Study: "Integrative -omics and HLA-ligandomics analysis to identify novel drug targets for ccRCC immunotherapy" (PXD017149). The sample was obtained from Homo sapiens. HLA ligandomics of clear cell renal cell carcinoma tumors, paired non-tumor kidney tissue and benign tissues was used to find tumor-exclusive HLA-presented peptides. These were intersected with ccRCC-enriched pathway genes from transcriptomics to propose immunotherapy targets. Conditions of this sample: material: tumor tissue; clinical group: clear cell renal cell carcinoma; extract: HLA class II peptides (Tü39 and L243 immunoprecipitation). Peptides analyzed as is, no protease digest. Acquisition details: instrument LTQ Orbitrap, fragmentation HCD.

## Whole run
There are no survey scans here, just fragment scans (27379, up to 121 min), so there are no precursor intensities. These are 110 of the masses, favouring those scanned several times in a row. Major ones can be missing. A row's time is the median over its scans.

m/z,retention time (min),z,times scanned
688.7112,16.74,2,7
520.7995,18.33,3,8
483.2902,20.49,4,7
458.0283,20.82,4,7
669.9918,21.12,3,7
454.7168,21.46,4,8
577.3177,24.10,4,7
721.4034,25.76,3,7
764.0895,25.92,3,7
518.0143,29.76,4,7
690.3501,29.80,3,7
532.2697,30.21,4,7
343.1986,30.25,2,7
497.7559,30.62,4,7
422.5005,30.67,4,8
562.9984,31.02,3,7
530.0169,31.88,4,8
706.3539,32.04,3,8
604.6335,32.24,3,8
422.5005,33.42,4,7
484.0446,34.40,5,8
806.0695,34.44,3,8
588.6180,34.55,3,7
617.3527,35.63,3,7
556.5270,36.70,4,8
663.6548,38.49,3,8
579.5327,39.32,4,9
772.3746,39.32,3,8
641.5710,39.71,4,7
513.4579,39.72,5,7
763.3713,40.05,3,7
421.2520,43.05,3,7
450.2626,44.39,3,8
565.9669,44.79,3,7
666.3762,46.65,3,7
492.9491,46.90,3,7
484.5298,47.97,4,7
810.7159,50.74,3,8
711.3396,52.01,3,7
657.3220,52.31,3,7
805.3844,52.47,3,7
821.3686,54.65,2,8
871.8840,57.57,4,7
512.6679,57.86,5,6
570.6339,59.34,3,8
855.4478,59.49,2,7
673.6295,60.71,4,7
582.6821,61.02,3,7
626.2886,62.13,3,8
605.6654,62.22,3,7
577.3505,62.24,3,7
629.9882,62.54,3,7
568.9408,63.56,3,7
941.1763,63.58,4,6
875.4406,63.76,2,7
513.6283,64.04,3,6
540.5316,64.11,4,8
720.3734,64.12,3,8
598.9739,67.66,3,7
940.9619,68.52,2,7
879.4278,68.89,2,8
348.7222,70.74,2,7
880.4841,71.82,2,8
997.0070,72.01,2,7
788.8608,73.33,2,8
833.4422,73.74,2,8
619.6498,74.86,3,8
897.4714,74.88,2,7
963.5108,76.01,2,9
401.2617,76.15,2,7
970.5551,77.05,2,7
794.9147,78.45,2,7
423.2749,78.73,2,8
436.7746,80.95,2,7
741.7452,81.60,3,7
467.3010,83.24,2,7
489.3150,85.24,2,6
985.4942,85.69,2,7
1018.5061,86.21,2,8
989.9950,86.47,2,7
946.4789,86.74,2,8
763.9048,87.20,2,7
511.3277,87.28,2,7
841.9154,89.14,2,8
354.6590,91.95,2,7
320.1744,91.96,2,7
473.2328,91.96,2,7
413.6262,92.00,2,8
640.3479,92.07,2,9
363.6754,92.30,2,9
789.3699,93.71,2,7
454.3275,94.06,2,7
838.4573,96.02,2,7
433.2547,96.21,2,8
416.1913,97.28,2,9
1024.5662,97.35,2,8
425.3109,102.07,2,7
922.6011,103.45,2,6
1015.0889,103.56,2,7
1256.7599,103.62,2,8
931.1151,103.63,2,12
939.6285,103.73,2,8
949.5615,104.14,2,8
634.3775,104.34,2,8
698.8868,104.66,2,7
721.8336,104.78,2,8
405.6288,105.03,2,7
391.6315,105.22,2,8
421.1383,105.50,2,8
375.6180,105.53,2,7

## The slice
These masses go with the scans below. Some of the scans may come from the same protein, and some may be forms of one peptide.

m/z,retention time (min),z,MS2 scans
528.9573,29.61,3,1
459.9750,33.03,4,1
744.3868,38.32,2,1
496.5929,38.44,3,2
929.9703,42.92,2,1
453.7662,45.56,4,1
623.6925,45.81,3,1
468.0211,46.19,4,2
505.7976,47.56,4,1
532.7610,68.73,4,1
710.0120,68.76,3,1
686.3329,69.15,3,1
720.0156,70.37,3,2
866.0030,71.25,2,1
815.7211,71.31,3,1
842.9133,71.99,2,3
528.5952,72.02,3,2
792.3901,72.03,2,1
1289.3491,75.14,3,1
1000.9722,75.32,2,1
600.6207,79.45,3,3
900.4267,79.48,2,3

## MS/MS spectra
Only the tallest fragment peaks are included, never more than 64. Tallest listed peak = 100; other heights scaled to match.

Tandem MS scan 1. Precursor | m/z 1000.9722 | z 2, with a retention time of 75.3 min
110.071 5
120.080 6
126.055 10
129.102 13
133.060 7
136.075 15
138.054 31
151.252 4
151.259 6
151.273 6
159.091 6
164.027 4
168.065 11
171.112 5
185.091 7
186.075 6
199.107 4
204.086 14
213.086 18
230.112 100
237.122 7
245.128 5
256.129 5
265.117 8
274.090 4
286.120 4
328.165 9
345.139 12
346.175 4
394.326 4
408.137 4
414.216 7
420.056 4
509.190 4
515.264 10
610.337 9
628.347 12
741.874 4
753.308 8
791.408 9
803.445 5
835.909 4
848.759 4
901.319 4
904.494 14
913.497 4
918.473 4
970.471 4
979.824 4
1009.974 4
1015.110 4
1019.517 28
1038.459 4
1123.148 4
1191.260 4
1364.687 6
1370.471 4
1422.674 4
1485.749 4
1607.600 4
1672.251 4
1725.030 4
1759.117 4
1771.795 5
Best candidate: TPGMKIYIDPFTYEDPN, probability 99%
Protein: Ephrin type-B receptor 2 (EPHB2, P29323)
Assignments: 133.060 -> y1, 230.112 -> y2, 345.139 -> y3, 199.107 -> b2, 256.129 -> b3, 515.264 -> b5, 628.347 -> b6, 791.408 -> b7, 904.494 -> b8, 1019.517 -> b9, 1364.687 -> b12, 213.086 -> y2-NH3, 610.337 -> b6-H2O, 171.112 -> a2, 237.122 -> int. TY-CO, 245.128 -> int. PF, 265.117 -> int. TY, 286.120 -> int. PGM, 328.165 -> int. PFT-H2O, 346.175 -> int. PFT, 408.137 -> int. YED, 414.216 -> int. PGMK, 753.308 -> int. PFTYED, 120.080 -> Imm-F, 136.075 -> Imm-Y

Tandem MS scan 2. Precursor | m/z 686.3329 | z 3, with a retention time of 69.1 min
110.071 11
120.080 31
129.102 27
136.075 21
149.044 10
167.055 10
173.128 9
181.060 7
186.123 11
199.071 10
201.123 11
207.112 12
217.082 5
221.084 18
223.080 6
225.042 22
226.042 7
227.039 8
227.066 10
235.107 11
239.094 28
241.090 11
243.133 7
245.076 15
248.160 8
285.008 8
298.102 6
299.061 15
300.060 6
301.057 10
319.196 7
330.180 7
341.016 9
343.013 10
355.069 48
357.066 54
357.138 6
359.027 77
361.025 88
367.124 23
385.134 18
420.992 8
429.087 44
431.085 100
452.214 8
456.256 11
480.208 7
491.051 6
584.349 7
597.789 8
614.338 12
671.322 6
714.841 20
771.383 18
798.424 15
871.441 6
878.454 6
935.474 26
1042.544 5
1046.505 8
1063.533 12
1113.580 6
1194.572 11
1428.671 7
Best candidate: EDASLLSFMQGYMKHATK, probability 99%
Protein: Apolipoprotein C-III (APOC3, P02656)
Assignments: 248.160 -> y2, 319.196 -> y3, 456.256 -> y4, 584.349 -> y5, 878.454 -> y7, 935.474 -> y8, 1063.533 -> y9, 1194.572 -> y10, 597.789 -> y10^2, 671.322 -> y11^2, 1428.671 -> y12, 714.841 -> y12^2, 771.383 -> y13^2, 871.441 -> y15^2, 245.076 -> b2, 129.102 -> y1-H2O, 1046.505 -> y9-NH3, 227.066 -> b2-H2O, 298.102 -> b3-H2O, 385.134 -> b4-H2O, 217.082 -> a2, 110.071 -> Imm-H, 120.080 -> Imm-F, 136.075 -> Imm-Y

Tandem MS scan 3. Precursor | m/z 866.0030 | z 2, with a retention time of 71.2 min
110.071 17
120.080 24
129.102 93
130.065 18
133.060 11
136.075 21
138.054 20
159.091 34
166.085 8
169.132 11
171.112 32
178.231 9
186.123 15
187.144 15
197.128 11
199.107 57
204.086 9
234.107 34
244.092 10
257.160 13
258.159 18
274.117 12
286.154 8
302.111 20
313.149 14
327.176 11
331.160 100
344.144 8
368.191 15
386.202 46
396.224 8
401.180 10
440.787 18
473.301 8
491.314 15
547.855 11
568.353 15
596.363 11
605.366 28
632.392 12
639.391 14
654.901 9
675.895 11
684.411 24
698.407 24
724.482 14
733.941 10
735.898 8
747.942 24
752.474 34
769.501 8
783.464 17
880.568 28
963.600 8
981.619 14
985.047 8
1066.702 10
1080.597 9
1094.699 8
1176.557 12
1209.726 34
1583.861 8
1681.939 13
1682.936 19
Best candidate: [+42.0106]-AGRKLALKTIDWVAF, probability 99%
Protein: ATP synthase peripheral stalk subunit d, mitochondrial (ATP5PD, O75947)
Assignments: 166.085 -> y1, 327.176 -> b3, 568.353 -> b5, 639.391 -> b6, 752.474 -> b7, 880.568 -> b8, 440.787 -> b8^2, 981.619 -> b9, 491.314 -> b9^2, 1094.699 -> b10, 547.855 -> b10^2, 1209.726 -> b11, 605.366 -> b11^2, 698.407 -> b12^2, 747.942 -> b13^2, 783.464 -> b14^2, 963.600 -> b9-H2O, 596.363 -> b11-H2O^2, 724.482 -> a7, 1066.702 -> a10, 401.180 -> int. DWV, 120.080 -> Imm-F, 159.091 -> Imm-W

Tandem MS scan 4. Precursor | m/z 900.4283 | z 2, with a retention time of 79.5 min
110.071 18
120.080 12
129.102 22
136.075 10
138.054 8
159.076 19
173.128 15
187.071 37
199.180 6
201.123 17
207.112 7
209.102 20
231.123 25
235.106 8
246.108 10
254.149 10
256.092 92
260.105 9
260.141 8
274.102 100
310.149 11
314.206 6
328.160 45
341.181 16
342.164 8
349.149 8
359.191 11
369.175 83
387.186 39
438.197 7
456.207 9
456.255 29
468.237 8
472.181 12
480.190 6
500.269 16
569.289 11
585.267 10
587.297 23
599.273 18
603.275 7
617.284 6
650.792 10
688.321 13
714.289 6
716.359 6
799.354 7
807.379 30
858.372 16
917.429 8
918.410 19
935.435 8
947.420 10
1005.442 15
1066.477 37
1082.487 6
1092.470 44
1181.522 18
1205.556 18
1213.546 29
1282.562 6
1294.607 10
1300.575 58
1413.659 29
Best candidate: DASLLSFMQGYMKHAT, probability 99%
Protein: Apolipoprotein C-III (APOC3, P02656)
Assignments: 328.160 -> y3, 456.255 -> y4, 807.379 -> y7, 935.435 -> y8, 1066.477 -> y9, 1300.575 -> y11, 650.792 -> y11^2, 1413.659 -> y12, 187.071 -> b2, 274.102 -> b3, 387.186 -> b4, 500.269 -> b5, 587.297 -> b6, 1213.546 -> b11, 310.149 -> y3-H2O, 917.429 -> y8-H2O, 918.410 -> y8-NH3, 1282.562 -> y11-H2O, 256.092 -> b3-H2O, 369.175 -> b4-H2O, 569.289 -> b6-H2O, 716.359 -> b7-H2O, 159.076 -> a2, 246.108 -> a3, 359.191 -> a4, 173.128 -> int. SL-CO, 201.123 -> int. SL, 207.112 -> int. SF-CO, 209.102 -> int. HA, 235.106 -> int. SF, 260.105 -> int. MQ, 260.141 -> int. MK, 314.206 -> int. SLL, 349.149 -> int. QGY, 468.237 -> int. MKHA, 480.190 -> int. MQGY, 110.071 -> Imm-H, 120.080 -> Imm-F, 136.075 -> Imm-Y

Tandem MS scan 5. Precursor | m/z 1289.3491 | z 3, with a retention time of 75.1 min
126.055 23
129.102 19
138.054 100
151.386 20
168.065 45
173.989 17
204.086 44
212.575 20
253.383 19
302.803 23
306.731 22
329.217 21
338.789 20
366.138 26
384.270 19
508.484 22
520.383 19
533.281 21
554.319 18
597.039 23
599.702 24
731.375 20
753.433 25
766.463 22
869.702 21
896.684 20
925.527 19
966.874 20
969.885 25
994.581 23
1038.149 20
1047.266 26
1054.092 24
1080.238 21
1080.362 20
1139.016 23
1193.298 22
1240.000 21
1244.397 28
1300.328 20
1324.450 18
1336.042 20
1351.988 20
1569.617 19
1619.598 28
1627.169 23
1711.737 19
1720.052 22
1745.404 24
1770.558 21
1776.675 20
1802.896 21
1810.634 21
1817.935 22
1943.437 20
Best candidate: unknown

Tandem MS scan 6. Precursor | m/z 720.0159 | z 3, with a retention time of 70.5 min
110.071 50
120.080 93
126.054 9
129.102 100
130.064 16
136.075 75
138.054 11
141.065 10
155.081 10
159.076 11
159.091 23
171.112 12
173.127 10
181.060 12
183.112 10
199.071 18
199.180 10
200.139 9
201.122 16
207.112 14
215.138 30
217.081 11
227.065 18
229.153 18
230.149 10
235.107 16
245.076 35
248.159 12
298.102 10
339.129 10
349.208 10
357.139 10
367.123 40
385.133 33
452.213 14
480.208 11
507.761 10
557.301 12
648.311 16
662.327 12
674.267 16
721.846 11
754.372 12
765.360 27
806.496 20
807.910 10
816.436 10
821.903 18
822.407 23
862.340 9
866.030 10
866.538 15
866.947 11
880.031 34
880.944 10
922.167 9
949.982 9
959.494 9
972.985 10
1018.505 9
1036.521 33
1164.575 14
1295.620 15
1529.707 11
Against scan 2, this peptide measures about 101.05 Da heavier. The peaks in common include that scan's b2. Shifted by that mass: scan 2's y2 to 349.208 (y3 here), y4 to 557.301 (y5 here), y8 to 1036.521 (y9 here), y9 to 1164.575 (y10 here), y10 to 1295.620 (y11 here).
Best candidate: EDASLLSFMQGYMKHATKT, probability 99%
Protein: Apolipoprotein C-III (APOC3, P02656)
Assignments: 248.159 -> y2, 349.208 -> y3, 557.301 -> y5, 816.436 -> y7, 1036.521 -> y9, 1164.575 -> y10, 1295.620 -> y11, 648.311 -> y11^2, 721.846 -> y12^2, 1529.707 -> y13, 765.360 -> y13^2, 821.903 -> y14^2, 245.076 -> b2, 230.149 -> y2-H2O, 1018.505 -> y9-H2O, 227.065 -> b2-H2O, 298.102 -> b3-H2O, 385.133 -> b4-H2O, 217.081 -> a2, 141.065 -> int. AS-H2O, 159.076 -> int. AS, 173.127 -> int. SL-CO, 183.112 -> int. SL-H2O, 201.122 -> int. SL, 207.112 -> int. SF-CO, 235.107 -> int. SF, 110.071 -> Imm-H, 120.080 -> Imm-F, 136.075 -> Imm-Y, 822.407 -> y14^2 isotope

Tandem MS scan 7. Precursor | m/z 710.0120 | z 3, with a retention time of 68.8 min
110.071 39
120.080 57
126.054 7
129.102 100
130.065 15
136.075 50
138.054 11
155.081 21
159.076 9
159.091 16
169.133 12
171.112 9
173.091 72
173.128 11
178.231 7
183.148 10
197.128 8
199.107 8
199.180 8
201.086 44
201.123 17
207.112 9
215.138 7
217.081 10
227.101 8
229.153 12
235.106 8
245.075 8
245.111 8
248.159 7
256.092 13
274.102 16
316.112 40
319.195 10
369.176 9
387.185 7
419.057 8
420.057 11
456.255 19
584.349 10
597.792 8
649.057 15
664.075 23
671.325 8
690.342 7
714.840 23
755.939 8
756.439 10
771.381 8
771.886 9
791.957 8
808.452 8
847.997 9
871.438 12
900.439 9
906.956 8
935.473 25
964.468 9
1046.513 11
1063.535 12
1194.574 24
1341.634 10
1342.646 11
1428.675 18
Against scan 2, this peptide measures about 71.04 Da heavier. Shared peaks include that scan's y9, y10, y10^2, y11^2, y12, y12^2, y13^2 and y15^2. Shifted by that mass: that scan's b2 to 316.112 (b3 here).
Best candidate: AEDASLLSFMQGYMKHATK, probability 99%
Protein: Apolipoprotein C-III (APOC3, P02656)
Assignments: 248.159 -> y2, 319.195 -> y3, 456.255 -> y4, 584.349 -> y5, 935.473 -> y8, 1063.535 -> y9, 1194.574 -> y10, 597.792 -> y10^2, 1341.634 -> y11, 671.325 -> y11^2, 1428.675 -> y12, 714.840 -> y12^2, 771.381 -> y13^2, 871.438 -> y15^2, 906.956 -> y16^2, 964.468 -> y17^2, 201.086 -> b2, 316.112 -> b3, 129.102 -> y1-H2O, 1046.513 -> y9-NH3, 173.091 -> a2, 159.076 -> int. AS, 173.128 -> int. SL-CO, 201.123 -> int. SL, 207.112 -> int. SF-CO, 217.081 -> int. ED-CO, 235.106 -> int. SF, 245.075 -> int. ED, 256.092 -> int. DAS-H2O, 274.102 -> int. DAS, 387.185 -> int. DASL, 110.071 -> Imm-H, 120.080 -> Imm-F, 136.075 -> Imm-Y, 771.886 -> y13^2 isotope, 1342.646 -> y11 isotope

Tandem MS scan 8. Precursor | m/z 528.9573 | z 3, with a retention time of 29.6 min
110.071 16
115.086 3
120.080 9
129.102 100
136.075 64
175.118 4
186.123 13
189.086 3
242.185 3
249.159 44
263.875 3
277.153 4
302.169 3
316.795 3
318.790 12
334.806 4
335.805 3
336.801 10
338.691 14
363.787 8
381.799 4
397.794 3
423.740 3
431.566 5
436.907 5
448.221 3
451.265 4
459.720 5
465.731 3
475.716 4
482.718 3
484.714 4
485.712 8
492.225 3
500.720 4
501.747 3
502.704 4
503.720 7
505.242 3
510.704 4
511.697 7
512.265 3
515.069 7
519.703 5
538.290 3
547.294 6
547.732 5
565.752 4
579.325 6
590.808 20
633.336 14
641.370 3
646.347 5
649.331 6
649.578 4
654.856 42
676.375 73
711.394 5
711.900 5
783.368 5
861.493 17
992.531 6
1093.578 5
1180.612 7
Best candidate: YIKSTMGKPQRLY, probability 99%
Protein: Large ribosomal subunit protein uL1 (RPL10A, P62906)
Assignments: 451.265 -> y3, 579.325 -> y4, 676.375 -> y5, 338.691 -> y5^2, 861.493 -> y7, 992.531 -> y8, 1093.578 -> y9, 547.294 -> y9^2, 1180.612 -> y10, 590.808 -> y10^2, 654.856 -> y11^2, 436.907 -> y11^3, 711.394 -> y12^2, 277.153 -> b2, 538.290 -> y9-H2O^2, 646.347 -> y11-NH3^2, 249.159 -> a2, 186.123 -> int. GK, 189.086 -> int. ST, 242.185 -> int. IK, 448.221 -> int. KSTM, 136.075 -> Imm-Y, 711.900 -> y12^2 isotope

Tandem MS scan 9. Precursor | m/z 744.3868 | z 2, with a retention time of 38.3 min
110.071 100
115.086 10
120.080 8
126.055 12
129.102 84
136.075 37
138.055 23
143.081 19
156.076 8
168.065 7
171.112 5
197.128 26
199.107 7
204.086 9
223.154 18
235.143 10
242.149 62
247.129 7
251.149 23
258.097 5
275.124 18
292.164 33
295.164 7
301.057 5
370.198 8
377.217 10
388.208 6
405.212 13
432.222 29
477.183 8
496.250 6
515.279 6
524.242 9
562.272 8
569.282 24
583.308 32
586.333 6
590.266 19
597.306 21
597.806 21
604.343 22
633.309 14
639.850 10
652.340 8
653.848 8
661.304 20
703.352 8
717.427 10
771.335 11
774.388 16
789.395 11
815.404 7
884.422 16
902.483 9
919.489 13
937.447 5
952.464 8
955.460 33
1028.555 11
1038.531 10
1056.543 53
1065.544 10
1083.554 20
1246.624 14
Best candidate: AAVYKALSDHHIY, probability 99%
Protein: Fructose-bisphosphate aldolase A (ALDOA, P04075)
Assignments: 295.164 -> y2, 432.222 -> y3, 569.282 -> y4, 771.335 -> y6, 884.422 -> y7, 955.460 -> y8, 1083.554 -> y9, 1246.624 -> y10, 143.081 -> b2, 242.149 -> b3, 405.212 -> b4, 604.343 -> b6, 717.427 -> b7, 919.489 -> b9, 1056.543 -> b10, 597.306 -> b11^2, 653.848 -> b12^2, 937.447 -> y8-H2O, 1065.544 -> y9-H2O, 586.333 -> b6-H2O, 1038.531 -> b10-H2O, 115.086 -> a2, 377.217 -> a4, 1028.555 -> a10, 171.112 -> int. AV, 223.154 -> int. HI-CO, 247.129 -> int. HH-CO, 251.149 -> int. HI, 275.124 -> int. HH, 292.164 -> int. YK, 388.208 -> int. HHI, 477.183 -> int. SDHH, 110.071 -> Imm-H, 136.075 -> Imm-Y, 597.806 -> b11^2 isotope

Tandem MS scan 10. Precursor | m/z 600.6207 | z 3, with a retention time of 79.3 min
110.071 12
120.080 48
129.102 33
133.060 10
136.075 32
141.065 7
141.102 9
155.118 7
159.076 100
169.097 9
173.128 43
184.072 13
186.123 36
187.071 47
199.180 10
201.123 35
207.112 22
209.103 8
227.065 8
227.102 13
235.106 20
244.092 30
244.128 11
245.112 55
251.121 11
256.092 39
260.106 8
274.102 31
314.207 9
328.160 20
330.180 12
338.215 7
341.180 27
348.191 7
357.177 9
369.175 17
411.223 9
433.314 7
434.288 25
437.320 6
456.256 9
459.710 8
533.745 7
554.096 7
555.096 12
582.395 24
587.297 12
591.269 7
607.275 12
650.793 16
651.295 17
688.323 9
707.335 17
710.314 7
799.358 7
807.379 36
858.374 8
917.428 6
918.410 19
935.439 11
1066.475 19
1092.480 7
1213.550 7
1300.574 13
The same neutral mass as scan 4, in a different charge state and at about the same time. Recurring here: scan 4's b11, y3, y4, y7, y8, y9, y11 and y11^2.
Best candidate: DASLLSFMQGYMKHAT, probability 99%
Protein: Apolipoprotein C-III (APOC3, P02656)
Assignments: 328.160 -> y3, 456.256 -> y4, 807.379 -> y7, 935.439 -> y8, 1066.475 -> y9, 533.745 -> y9^2, 607.275 -> y10^2, 1300.574 -> y11, 650.793 -> y11^2, 707.335 -> y12^2, 187.071 -> b2, 274.102 -> b3, 587.297 -> b6, 1213.550 -> b11, 917.428 -> y8-H2O, 918.410 -> y8-NH3, 459.710 -> y8-NH3^2, 256.092 -> b3-H2O, 369.175 -> b4-H2O, 159.076 -> a2, 173.128 -> int. SL-CO, 201.123 -> int. SL, 207.112 -> int. SF-CO, 209.103 -> int. HA, 235.106 -> int. SF, 260.106 -> int. MQ, 314.207 -> int. SLL, 330.180 -> int. LSF-H2O, 348.191 -> int. LSF, 110.071 -> Imm-H, 120.080 -> Imm-F, 136.075 -> Imm-Y, 651.295 -> y11^2 isotope

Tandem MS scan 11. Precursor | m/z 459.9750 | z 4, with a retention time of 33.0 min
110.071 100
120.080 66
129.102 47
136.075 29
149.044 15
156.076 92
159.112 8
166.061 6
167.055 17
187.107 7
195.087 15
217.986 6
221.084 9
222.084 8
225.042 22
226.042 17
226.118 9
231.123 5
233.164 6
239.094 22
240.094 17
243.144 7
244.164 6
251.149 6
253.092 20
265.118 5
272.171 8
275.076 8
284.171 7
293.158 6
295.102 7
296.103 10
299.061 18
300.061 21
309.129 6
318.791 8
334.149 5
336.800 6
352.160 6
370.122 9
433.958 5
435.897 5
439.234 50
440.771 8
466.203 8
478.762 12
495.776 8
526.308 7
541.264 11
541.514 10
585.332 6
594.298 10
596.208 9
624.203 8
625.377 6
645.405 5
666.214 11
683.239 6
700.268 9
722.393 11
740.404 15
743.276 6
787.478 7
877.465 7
Best candidate: NGHEFDFIHDVNKKH, probability 99%
Protein: Lactadherin (MFGE8, Q08431)
Assignments: 156.076 -> y1, 284.171 -> y2, 526.308 -> y4, 625.377 -> y5, 740.404 -> y6, 877.465 -> y7, 439.234 -> y7^2, 293.158 -> y7^3, 495.776 -> y8^2, 309.129 -> b3, 700.268 -> b6, 722.393 -> y6-H2O, 683.239 -> b6-NH3, 195.087 -> int. GH, 243.144 -> int. NK, 251.149 -> int. IH, 253.092 -> int. HD, 352.160 -> int. HDV, 466.203 -> int. HDVN, 110.071 -> Imm-H, 120.080 -> Imm-F

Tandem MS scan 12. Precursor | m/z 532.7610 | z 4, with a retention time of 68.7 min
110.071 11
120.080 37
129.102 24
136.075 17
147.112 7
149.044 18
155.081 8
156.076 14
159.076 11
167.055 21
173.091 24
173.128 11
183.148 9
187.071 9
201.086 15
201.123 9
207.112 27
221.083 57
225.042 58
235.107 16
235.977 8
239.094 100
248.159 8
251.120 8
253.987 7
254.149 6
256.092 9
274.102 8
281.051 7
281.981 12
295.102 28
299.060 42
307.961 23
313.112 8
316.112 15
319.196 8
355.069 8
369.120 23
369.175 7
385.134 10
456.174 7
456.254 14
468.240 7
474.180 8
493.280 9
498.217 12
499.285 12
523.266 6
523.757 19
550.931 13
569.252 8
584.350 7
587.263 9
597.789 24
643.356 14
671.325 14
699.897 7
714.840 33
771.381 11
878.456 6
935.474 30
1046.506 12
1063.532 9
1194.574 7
Same neutral mass as scan 7, at another charge and at about the same time. Recurring here: scan 7's y5, y8, y9, y10, y10^2, y11^2, y12^2 and y13^2.
Best candidate: AEDASLLSFMQGYMKHATK, probability 99%
Protein: Apolipoprotein C-III (APOC3, P02656)
Assignments: 147.112 -> y1, 248.159 -> y2, 319.196 -> y3, 456.254 -> y4, 584.350 -> y5, 878.456 -> y7, 935.474 -> y8, 468.240 -> y8^2, 1063.532 -> y9, 1194.574 -> y10, 597.789 -> y10^2, 671.325 -> y11^2, 714.840 -> y12^2, 771.381 -> y13^2, 201.086 -> b2, 316.112 -> b3, 474.180 -> b5, 587.263 -> b6, 129.102 -> y1-H2O, 1046.506 -> y9-NH3, 523.266 -> y9-H2O^2, 523.757 -> y9-NH3^2, 456.174 -> b5-H2O, 569.252 -> b6-H2O, 173.091 -> a2, 256.092 -> int. DAS-H2O, 274.102 -> int. DAS, 110.071 -> Imm-H, 120.080 -> Imm-F, 136.075 -> Imm-Y

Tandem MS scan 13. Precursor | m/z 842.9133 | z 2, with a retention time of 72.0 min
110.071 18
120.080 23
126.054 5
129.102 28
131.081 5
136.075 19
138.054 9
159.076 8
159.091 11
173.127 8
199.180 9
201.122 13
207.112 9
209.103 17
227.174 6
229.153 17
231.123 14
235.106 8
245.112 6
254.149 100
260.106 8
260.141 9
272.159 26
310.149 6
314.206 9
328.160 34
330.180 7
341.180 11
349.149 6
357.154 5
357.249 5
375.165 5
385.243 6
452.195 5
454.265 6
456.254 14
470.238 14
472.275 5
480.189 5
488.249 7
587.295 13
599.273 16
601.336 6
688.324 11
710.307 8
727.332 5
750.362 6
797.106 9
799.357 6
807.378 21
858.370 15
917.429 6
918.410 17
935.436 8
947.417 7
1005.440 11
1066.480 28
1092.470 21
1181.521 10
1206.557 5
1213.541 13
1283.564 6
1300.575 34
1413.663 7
Against scan 10, this peptide measures about 115.03 Da lighter. Shared peaks include that scan's y3, y4, y7, y8, y9 and y11. Moved by the same mass: scan 10's b3 to 159.076 (b2 here), b6 to 472.275 (b5 here).
Best candidate: ASLLSFMQGYMKHAT, probability 99%
Protein: Apolipoprotein C-III (APOC3, P02656)
Assignments: 328.160 -> y3, 456.254 -> y4, 587.295 -> y5, 750.362 -> y6, 807.378 -> y7, 935.436 -> y8, 1066.480 -> y9, 1213.541 -> y10, 1300.575 -> y11, 1413.663 -> y12, 159.076 -> b2, 272.159 -> b3, 385.243 -> b4, 472.275 -> b5, 310.149 -> y3-H2O, 917.429 -> y8-H2O, 918.410 -> y8-NH3, 254.149 -> b3-H2O, 454.265 -> b5-H2O, 601.336 -> b6-H2O, 131.081 -> a2, 357.249 -> a4, 173.127 -> int. SL-CO, 199.180 -> int. LL-CO, 201.122 -> int. SL, 207.112 -> int. SF-CO, 209.103 -> int. HA, 227.174 -> int. LL, 235.106 -> int. SF, 260.106 -> int. MQ, 260.141 -> int. MK, 314.206 -> int. SLL, 349.149 -> int. QGY, 480.189 -> int. MQGY, 110.071 -> Imm-H, 120.080 -> Imm-F, 136.075 -> Imm-Y

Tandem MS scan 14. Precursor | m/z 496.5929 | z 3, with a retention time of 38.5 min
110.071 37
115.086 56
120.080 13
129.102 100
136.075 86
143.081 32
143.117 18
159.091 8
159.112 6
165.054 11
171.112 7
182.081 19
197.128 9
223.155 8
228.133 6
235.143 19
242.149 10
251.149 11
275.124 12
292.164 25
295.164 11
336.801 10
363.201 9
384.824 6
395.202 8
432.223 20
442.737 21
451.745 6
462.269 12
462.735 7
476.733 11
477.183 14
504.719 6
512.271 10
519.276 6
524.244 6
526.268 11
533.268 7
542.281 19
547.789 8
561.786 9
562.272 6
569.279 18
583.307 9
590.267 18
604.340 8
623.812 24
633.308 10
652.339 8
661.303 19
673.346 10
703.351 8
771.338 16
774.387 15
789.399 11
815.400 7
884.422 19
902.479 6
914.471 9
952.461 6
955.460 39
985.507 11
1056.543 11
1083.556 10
The same neutral mass as scan 9, in a different charge state and at about the same time. Shared peaks include scan 9's b10, y2, y3, y4, y6, y7, y8 and y9.
Best candidate: AAVYKALSDHHIY, probability 99%
Protein: Fructose-bisphosphate aldolase A (ALDOA, P04075)
Assignments: 182.081 -> y1, 295.164 -> y2, 432.223 -> y3, 569.279 -> y4, 771.338 -> y6, 884.422 -> y7, 955.460 -> y8, 1083.556 -> y9, 542.281 -> y9^2, 623.812 -> y10^2, 673.346 -> y11^2, 143.081 -> b2, 242.149 -> b3, 604.340 -> b6, 1056.543 -> b10, 115.086 -> a2, 143.117 -> int. AV-CO, 171.112 -> int. AV, 223.155 -> int. HI-CO, 251.149 -> int. HI, 275.124 -> int. HH, 292.164 -> int. YK, 363.201 -> int. YKA, 462.269 -> int. AVYK, 477.183 -> int. SDHH, 110.071 -> Imm-H, 136.075 -> Imm-Y

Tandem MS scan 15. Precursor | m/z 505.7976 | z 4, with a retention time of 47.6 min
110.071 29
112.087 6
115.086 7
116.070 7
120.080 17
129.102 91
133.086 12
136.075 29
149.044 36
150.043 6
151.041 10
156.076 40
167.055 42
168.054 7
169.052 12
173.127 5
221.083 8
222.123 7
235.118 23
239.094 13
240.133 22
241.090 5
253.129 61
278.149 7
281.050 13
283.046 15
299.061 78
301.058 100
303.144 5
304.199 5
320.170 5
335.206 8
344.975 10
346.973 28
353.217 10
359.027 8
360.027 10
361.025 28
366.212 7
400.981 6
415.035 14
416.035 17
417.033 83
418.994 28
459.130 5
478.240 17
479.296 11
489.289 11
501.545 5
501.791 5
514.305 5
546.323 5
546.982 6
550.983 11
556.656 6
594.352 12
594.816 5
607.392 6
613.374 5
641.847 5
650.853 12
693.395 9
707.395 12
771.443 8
Best candidate: [-17.0265]-QKIQFKRETASLKLLPH, probability 99%
Protein: Na(+)/H(+) exchange regulatory cofactor NHE-RF3 (PDZK1, Q5T2W1) (or a close relative)
Assignments: 156.076 -> y1, 253.129 -> y2, 366.212 -> y3, 479.296 -> y4, 607.392 -> y5, 304.199 -> y5^2, 556.656 -> y14^3, 594.352 -> y15^3, 240.133 -> b2, 353.217 -> b3, 650.853 -> b11^2, 707.395 -> b12^2, 771.443 -> b13^2, 235.118 -> y2-H2O, 222.123 -> b2-H2O, 335.206 -> b3-H2O, 641.847 -> b11-H2O^2, 501.545 -> precursor-NH3^4, 110.071 -> Imm-H, 112.087 -> Imm-R-NH3, 120.080 -> Imm-F, 501.791 -> precursor-NH3^4 isotope

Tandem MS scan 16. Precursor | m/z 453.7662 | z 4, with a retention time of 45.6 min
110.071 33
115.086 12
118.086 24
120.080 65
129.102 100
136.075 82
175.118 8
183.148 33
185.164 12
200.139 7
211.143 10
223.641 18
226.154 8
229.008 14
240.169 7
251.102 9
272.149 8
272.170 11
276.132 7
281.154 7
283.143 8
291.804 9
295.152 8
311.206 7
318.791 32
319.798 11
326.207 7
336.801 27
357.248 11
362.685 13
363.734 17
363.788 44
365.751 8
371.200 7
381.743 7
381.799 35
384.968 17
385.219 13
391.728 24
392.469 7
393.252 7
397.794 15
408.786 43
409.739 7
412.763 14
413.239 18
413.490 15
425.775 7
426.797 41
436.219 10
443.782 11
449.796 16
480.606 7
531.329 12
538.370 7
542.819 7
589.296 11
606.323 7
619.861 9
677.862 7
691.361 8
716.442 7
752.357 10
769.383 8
Best candidate: KKAYDYFQAKKIPIV, probability 90%
Protein: Na(+)/H(+) exchange regulatory cofactor NHE-RF3 (PDZK1, Q5T2W1) (or a close relative)
Assignments: 118.086 -> y1, 129.102 -> b2^2, 606.323 -> b5, 769.383 -> b6, 240.169 -> b2-NH3, 311.206 -> b3-NH3, 589.296 -> b5-NH3, 295.152 -> b5-NH3^2, 752.357 -> b6-NH3, 677.862 -> b11-NH3^2, 120.080 -> Imm-F, 136.075 -> Imm-Y

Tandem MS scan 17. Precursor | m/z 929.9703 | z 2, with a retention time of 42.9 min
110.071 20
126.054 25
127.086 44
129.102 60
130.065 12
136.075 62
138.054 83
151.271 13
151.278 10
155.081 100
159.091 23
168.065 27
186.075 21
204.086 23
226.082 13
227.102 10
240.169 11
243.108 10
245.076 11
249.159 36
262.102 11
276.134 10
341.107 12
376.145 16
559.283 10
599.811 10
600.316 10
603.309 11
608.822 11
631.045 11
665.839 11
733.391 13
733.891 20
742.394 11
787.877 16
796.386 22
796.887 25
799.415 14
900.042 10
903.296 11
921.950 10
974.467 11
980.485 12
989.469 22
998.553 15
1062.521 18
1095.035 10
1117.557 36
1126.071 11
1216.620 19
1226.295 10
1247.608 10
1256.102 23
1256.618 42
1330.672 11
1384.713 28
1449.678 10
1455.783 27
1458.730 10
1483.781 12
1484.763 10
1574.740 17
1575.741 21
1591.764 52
Best candidate: GPIPEFSRATAEKVNQD, probability 90%
Protein: Lambda-crystallin homolog (CRYL1, Q9Y2S2)
Assignments: 262.102 -> y2, 376.145 -> y3, 603.309 -> y5, 1591.764 -> y14, 796.386 -> y14^2, 155.081 -> b2, 1256.618 -> b12, 1384.713 -> b13, 1483.781 -> b14, 742.394 -> b14^2, 799.415 -> b15^2, 245.076 -> y2-NH3, 1574.740 -> y14-NH3, 787.877 -> y14-NH3^2, 733.391 -> b14-H2O^2, 127.086 -> a2, 240.169 -> a3, 1455.783 -> a14, 733.891 -> b14-H2O^2 isotope, 796.887 -> y14^2 isotope, 1575.741 -> y14-NH3 isotope

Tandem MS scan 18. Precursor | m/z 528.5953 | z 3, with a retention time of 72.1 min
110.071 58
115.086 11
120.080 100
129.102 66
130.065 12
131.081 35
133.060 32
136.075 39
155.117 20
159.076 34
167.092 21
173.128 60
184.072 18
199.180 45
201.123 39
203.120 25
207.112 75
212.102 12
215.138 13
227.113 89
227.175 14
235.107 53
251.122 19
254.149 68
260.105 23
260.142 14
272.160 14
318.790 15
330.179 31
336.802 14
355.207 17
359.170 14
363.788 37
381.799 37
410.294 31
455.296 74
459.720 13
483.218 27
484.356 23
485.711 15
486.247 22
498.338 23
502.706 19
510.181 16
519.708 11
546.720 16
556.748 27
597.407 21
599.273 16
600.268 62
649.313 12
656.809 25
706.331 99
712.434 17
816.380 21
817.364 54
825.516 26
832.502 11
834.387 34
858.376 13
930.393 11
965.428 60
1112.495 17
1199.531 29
Compared with scan 13, the neutral mass is about 101.05 Da lighter. The peaks in common include scan 13's b2 and b3. Shifted by that mass: scan 13's y3 to 227.113 (y2 here), y4 to 355.207 (y3 here), y5 to 486.247 (y4 here), y6 to 649.313 (y5 here), y7 to 706.331 (y6 here).
Best candidate: ASLLSFMQGYMKHA, probability 99%
Protein: Apolipoprotein C-III (APOC3, P02656)
Assignments: 227.113 -> y2, 355.207 -> y3, 486.247 -> y4, 649.313 -> y5, 706.331 -> y6, 834.387 -> y7, 965.428 -> y8, 483.218 -> y8^2, 1112.495 -> y9, 556.748 -> y9^2, 1199.531 -> y10, 600.268 -> y10^2, 656.809 -> y11^2, 159.076 -> b2, 272.160 -> b3, 817.364 -> y7-NH3, 254.149 -> b3-H2O, 131.081 -> a2, 173.128 -> int. SL-CO, 199.180 -> int. LL-CO, 201.123 -> int. SL, 207.112 -> int. SF-CO, 227.175 -> int. LL, 235.107 -> int. SF, 260.105 -> int. MQ, 260.142 -> int. MK, 110.071 -> Imm-H, 120.080 -> Imm-F, 136.075 -> Imm-Y

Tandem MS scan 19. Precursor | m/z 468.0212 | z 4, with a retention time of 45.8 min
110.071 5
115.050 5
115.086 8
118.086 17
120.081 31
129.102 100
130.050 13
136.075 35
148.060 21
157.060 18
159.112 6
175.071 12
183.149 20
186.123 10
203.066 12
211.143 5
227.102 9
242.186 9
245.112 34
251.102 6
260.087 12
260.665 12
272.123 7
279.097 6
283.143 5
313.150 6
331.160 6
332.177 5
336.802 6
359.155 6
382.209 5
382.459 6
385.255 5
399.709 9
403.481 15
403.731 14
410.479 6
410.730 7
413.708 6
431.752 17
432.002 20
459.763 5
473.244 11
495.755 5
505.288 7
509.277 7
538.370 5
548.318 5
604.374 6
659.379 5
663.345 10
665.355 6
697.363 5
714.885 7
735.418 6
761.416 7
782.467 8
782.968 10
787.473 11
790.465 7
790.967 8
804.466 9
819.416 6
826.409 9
Relative to scan 16, the neutral mass is about 57.02 Da heavier. Shared peaks include that scan's y1. Shifted by that mass: that scan's b5 to 663.345 (b6 here), b6 to 826.409 (b7 here).
Best candidate: GKKAYDYFQAKKIPIV, probability 90%
Protein: Na(+)/H(+) exchange regulatory cofactor NHE-RF3 (PDZK1, Q5T2W1) (or a close relative)
Assignments: 118.086 -> y1, 186.123 -> b2, 385.255 -> b4, 548.318 -> b5, 663.345 -> b6, 332.177 -> b6^2, 826.409 -> b7, 413.708 -> b7^2, 714.885 -> b12^2, 120.081 -> Imm-F, 136.075 -> Imm-Y

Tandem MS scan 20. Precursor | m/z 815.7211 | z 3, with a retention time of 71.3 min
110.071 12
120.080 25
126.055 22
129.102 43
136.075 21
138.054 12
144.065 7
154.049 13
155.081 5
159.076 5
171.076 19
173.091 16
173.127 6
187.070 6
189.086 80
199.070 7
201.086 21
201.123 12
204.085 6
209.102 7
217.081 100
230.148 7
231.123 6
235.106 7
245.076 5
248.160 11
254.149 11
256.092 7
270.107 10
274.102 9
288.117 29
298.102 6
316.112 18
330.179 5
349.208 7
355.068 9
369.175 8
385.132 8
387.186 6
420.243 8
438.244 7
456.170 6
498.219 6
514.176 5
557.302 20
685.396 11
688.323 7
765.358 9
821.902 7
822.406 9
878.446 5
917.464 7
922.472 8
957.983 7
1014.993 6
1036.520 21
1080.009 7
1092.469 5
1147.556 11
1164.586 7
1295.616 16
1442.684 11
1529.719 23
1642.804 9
Relative to scan 6, the neutral mass is about 287.12 Da heavier. The peaks in common include scan 6's y3, y5, y9, y10, y11, y13, y13^2 and y14^2.
Best candidate: SEAEDASLLSFMQGYMKHATKT, probability 99%
Protein: Apolipoprotein C-III (APOC3, P02656)
Assignments: 248.160 -> y2, 349.208 -> y3, 420.243 -> y4, 557.302 -> y5, 685.396 -> y6, 1036.520 -> y9, 1164.586 -> y10, 1295.616 -> y11, 1442.684 -> y12, 1529.719 -> y13, 765.358 -> y13^2, 1642.804 -> y14, 821.902 -> y14^2, 878.446 -> y15^2, 1014.993 -> y18^2, 217.081 -> b2, 288.117 -> b3, 230.148 -> y2-H2O, 1147.556 -> y10-NH3, 199.070 -> b2-H2O, 270.107 -> b3-H2O, 514.176 -> b5-H2O, 189.086 -> a2, 155.081 -> int. AT-H2O, 159.076 -> int. AS, 173.091 -> int. AT, 173.127 -> int. SL-CO, 187.070 -> int. DA, 201.086 -> int. EA, 201.123 -> int. SL, 209.102 -> int. HA, 235.106 -> int. SF, 245.076 -> int. ED, 256.092 -> int. DAS-H2O, 274.102 -> int. DAS, 298.102 -> int. AED-H2O, 316.112 -> int. AED, 387.186 -> int. DASL, 438.244 -> int. KHAT, 110.071 -> Imm-H, 120.080 -> Imm-F, 136.075 -> Imm-Y, 822.406 -> y14^2 isotope

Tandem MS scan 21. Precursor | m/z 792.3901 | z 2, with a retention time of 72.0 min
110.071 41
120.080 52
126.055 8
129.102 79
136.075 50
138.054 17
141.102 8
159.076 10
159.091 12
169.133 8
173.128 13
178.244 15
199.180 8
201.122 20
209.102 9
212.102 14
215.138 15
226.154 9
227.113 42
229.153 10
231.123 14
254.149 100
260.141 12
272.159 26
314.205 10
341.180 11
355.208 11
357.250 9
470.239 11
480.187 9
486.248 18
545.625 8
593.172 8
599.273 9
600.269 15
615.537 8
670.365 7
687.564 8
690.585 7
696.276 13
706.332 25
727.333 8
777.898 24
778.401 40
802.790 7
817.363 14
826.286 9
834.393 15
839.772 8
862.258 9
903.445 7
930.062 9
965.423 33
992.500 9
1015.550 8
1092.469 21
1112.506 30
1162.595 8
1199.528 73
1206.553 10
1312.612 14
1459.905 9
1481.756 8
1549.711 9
Same neutral mass as scan 18, at another charge and at about the same time. Shared peaks include that scan's y3, y4, y6, y7, y8, y9, y10 and y10^2.
Best candidate: ASLLSFMQGYMKHA, probability 99%
Protein: Apolipoprotein C-III (APOC3, P02656)
Assignments: 227.113 -> y2, 355.208 -> y3, 486.248 -> y4, 706.332 -> y6, 834.393 -> y7, 965.423 -> y8, 1112.506 -> y9, 1199.528 -> y10, 600.269 -> y10^2, 1312.612 -> y11, 159.076 -> b2, 272.159 -> b3, 209.102 -> y2-H2O, 817.363 -> y7-NH3, 254.149 -> b3-H2O, 173.128 -> int. SL-CO, 201.122 -> int. SL, 260.141 -> int. MK, 314.205 -> int. SLL, 480.187 -> int. MQGY, 110.071 -> Imm-H, 120.080 -> Imm-F, 136.075 -> Imm-Y

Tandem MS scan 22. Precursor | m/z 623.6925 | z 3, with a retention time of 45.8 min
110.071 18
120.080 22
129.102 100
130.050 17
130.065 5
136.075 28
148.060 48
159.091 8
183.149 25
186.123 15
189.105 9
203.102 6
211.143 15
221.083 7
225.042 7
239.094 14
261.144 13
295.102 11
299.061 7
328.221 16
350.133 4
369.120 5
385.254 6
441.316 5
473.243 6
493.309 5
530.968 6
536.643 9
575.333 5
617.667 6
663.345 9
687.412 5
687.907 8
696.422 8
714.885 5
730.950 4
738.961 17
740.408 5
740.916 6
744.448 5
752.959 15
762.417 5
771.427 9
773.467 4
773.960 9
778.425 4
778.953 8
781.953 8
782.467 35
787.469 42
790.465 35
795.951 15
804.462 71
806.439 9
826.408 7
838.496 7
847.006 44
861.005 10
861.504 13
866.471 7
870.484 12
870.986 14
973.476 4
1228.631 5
Same neutral mass as scan 19, in a different charge state and at about the same time. Shared peaks include scan 19's b2, b4, b6, b7 and b12^2.
Best candidate: GKKAYDYFQAKKIPIV, probability 90%
Protein: Na(+)/H(+) exchange regulatory cofactor NHE-RF3 (PDZK1, Q5T2W1) (or a close relative)
Assignments: 328.221 -> y3, 778.425 -> y13^2, 186.123 -> b2, 385.254 -> b4, 663.345 -> b6, 826.408 -> b7, 973.476 -> b8, 714.885 -> b12^2, 771.427 -> b13^2, 762.417 -> b13-H2O^2, 120.080 -> Imm-F, 136.075 -> Imm-Y

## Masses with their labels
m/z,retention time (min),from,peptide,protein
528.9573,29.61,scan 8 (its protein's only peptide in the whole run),YIKSTMGKPQRLY,RPL10A (rests on one peptide)
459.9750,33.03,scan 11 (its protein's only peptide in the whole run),NGHEFDFIHDVNKKH,MFGE8 (rests on one peptide)
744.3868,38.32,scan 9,AAVYKALSDHHIY,ALDOA
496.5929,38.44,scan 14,AAVYKALSDHHIY,ALDOA
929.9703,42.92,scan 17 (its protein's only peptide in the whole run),GPIPEFSRATAEKVNQD,CRYL1 (rests on one peptide)
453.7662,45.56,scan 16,KKAYDYFQAKKIPIV,PDZK1 (or a close relative)
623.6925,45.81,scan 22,GKKAYDYFQAKKIPIV,PDZK1 (or a close relative)
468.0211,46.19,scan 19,GKKAYDYFQAKKIPIV,PDZK1 (or a close relative)
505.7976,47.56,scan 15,[-17.0265]-QKIQFKRETASLKLLPH,PDZK1 (or a close relative)
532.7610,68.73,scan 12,AEDASLLSFMQGYMKHATK,APOC3
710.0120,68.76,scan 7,AEDASLLSFMQGYMKHATK,APOC3
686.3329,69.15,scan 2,EDASLLSFMQGYMKHATK,APOC3
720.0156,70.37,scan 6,EDASLLSFMQGYMKHATKT,APOC3
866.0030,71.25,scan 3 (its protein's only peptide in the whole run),[+42.0106]-AGRKLALKTIDWVAF,ATP5PD (rests on one peptide)
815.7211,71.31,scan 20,SEAEDASLLSFMQGYMKHATKT,APOC3
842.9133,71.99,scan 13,ASLLSFMQGYMKHAT,APOC3
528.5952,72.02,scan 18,ASLLSFMQGYMKHA,APOC3
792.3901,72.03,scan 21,ASLLSFMQGYMKHA,APOC3
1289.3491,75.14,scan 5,unknown,-
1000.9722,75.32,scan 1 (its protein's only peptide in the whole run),TPGMKIYIDPFTYEDPN,EPHB2 (rests on one peptide)
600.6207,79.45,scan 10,DASLLSFMQGYMKHAT,APOC3
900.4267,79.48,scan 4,DASLLSFMQGYMKHAT,APOC3

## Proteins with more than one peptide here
- Scans 2, 4, 6, 7, 10, 12, 13, 18, 20 and 21: 7 peptides of Apolipoprotein C-III (APOC3, P02656). These scans cover residues 21-42 of its 99 residues.
- Scans 15, 16, 19 and 22: 3 peptides of Na(+)/H(+) exchange regulatory cofactor NHE-RF3 (PDZK1, Q5T2W1). These scans cover residues 223-239 and 456-471 of its 519 residues. Each could also come from a close relative.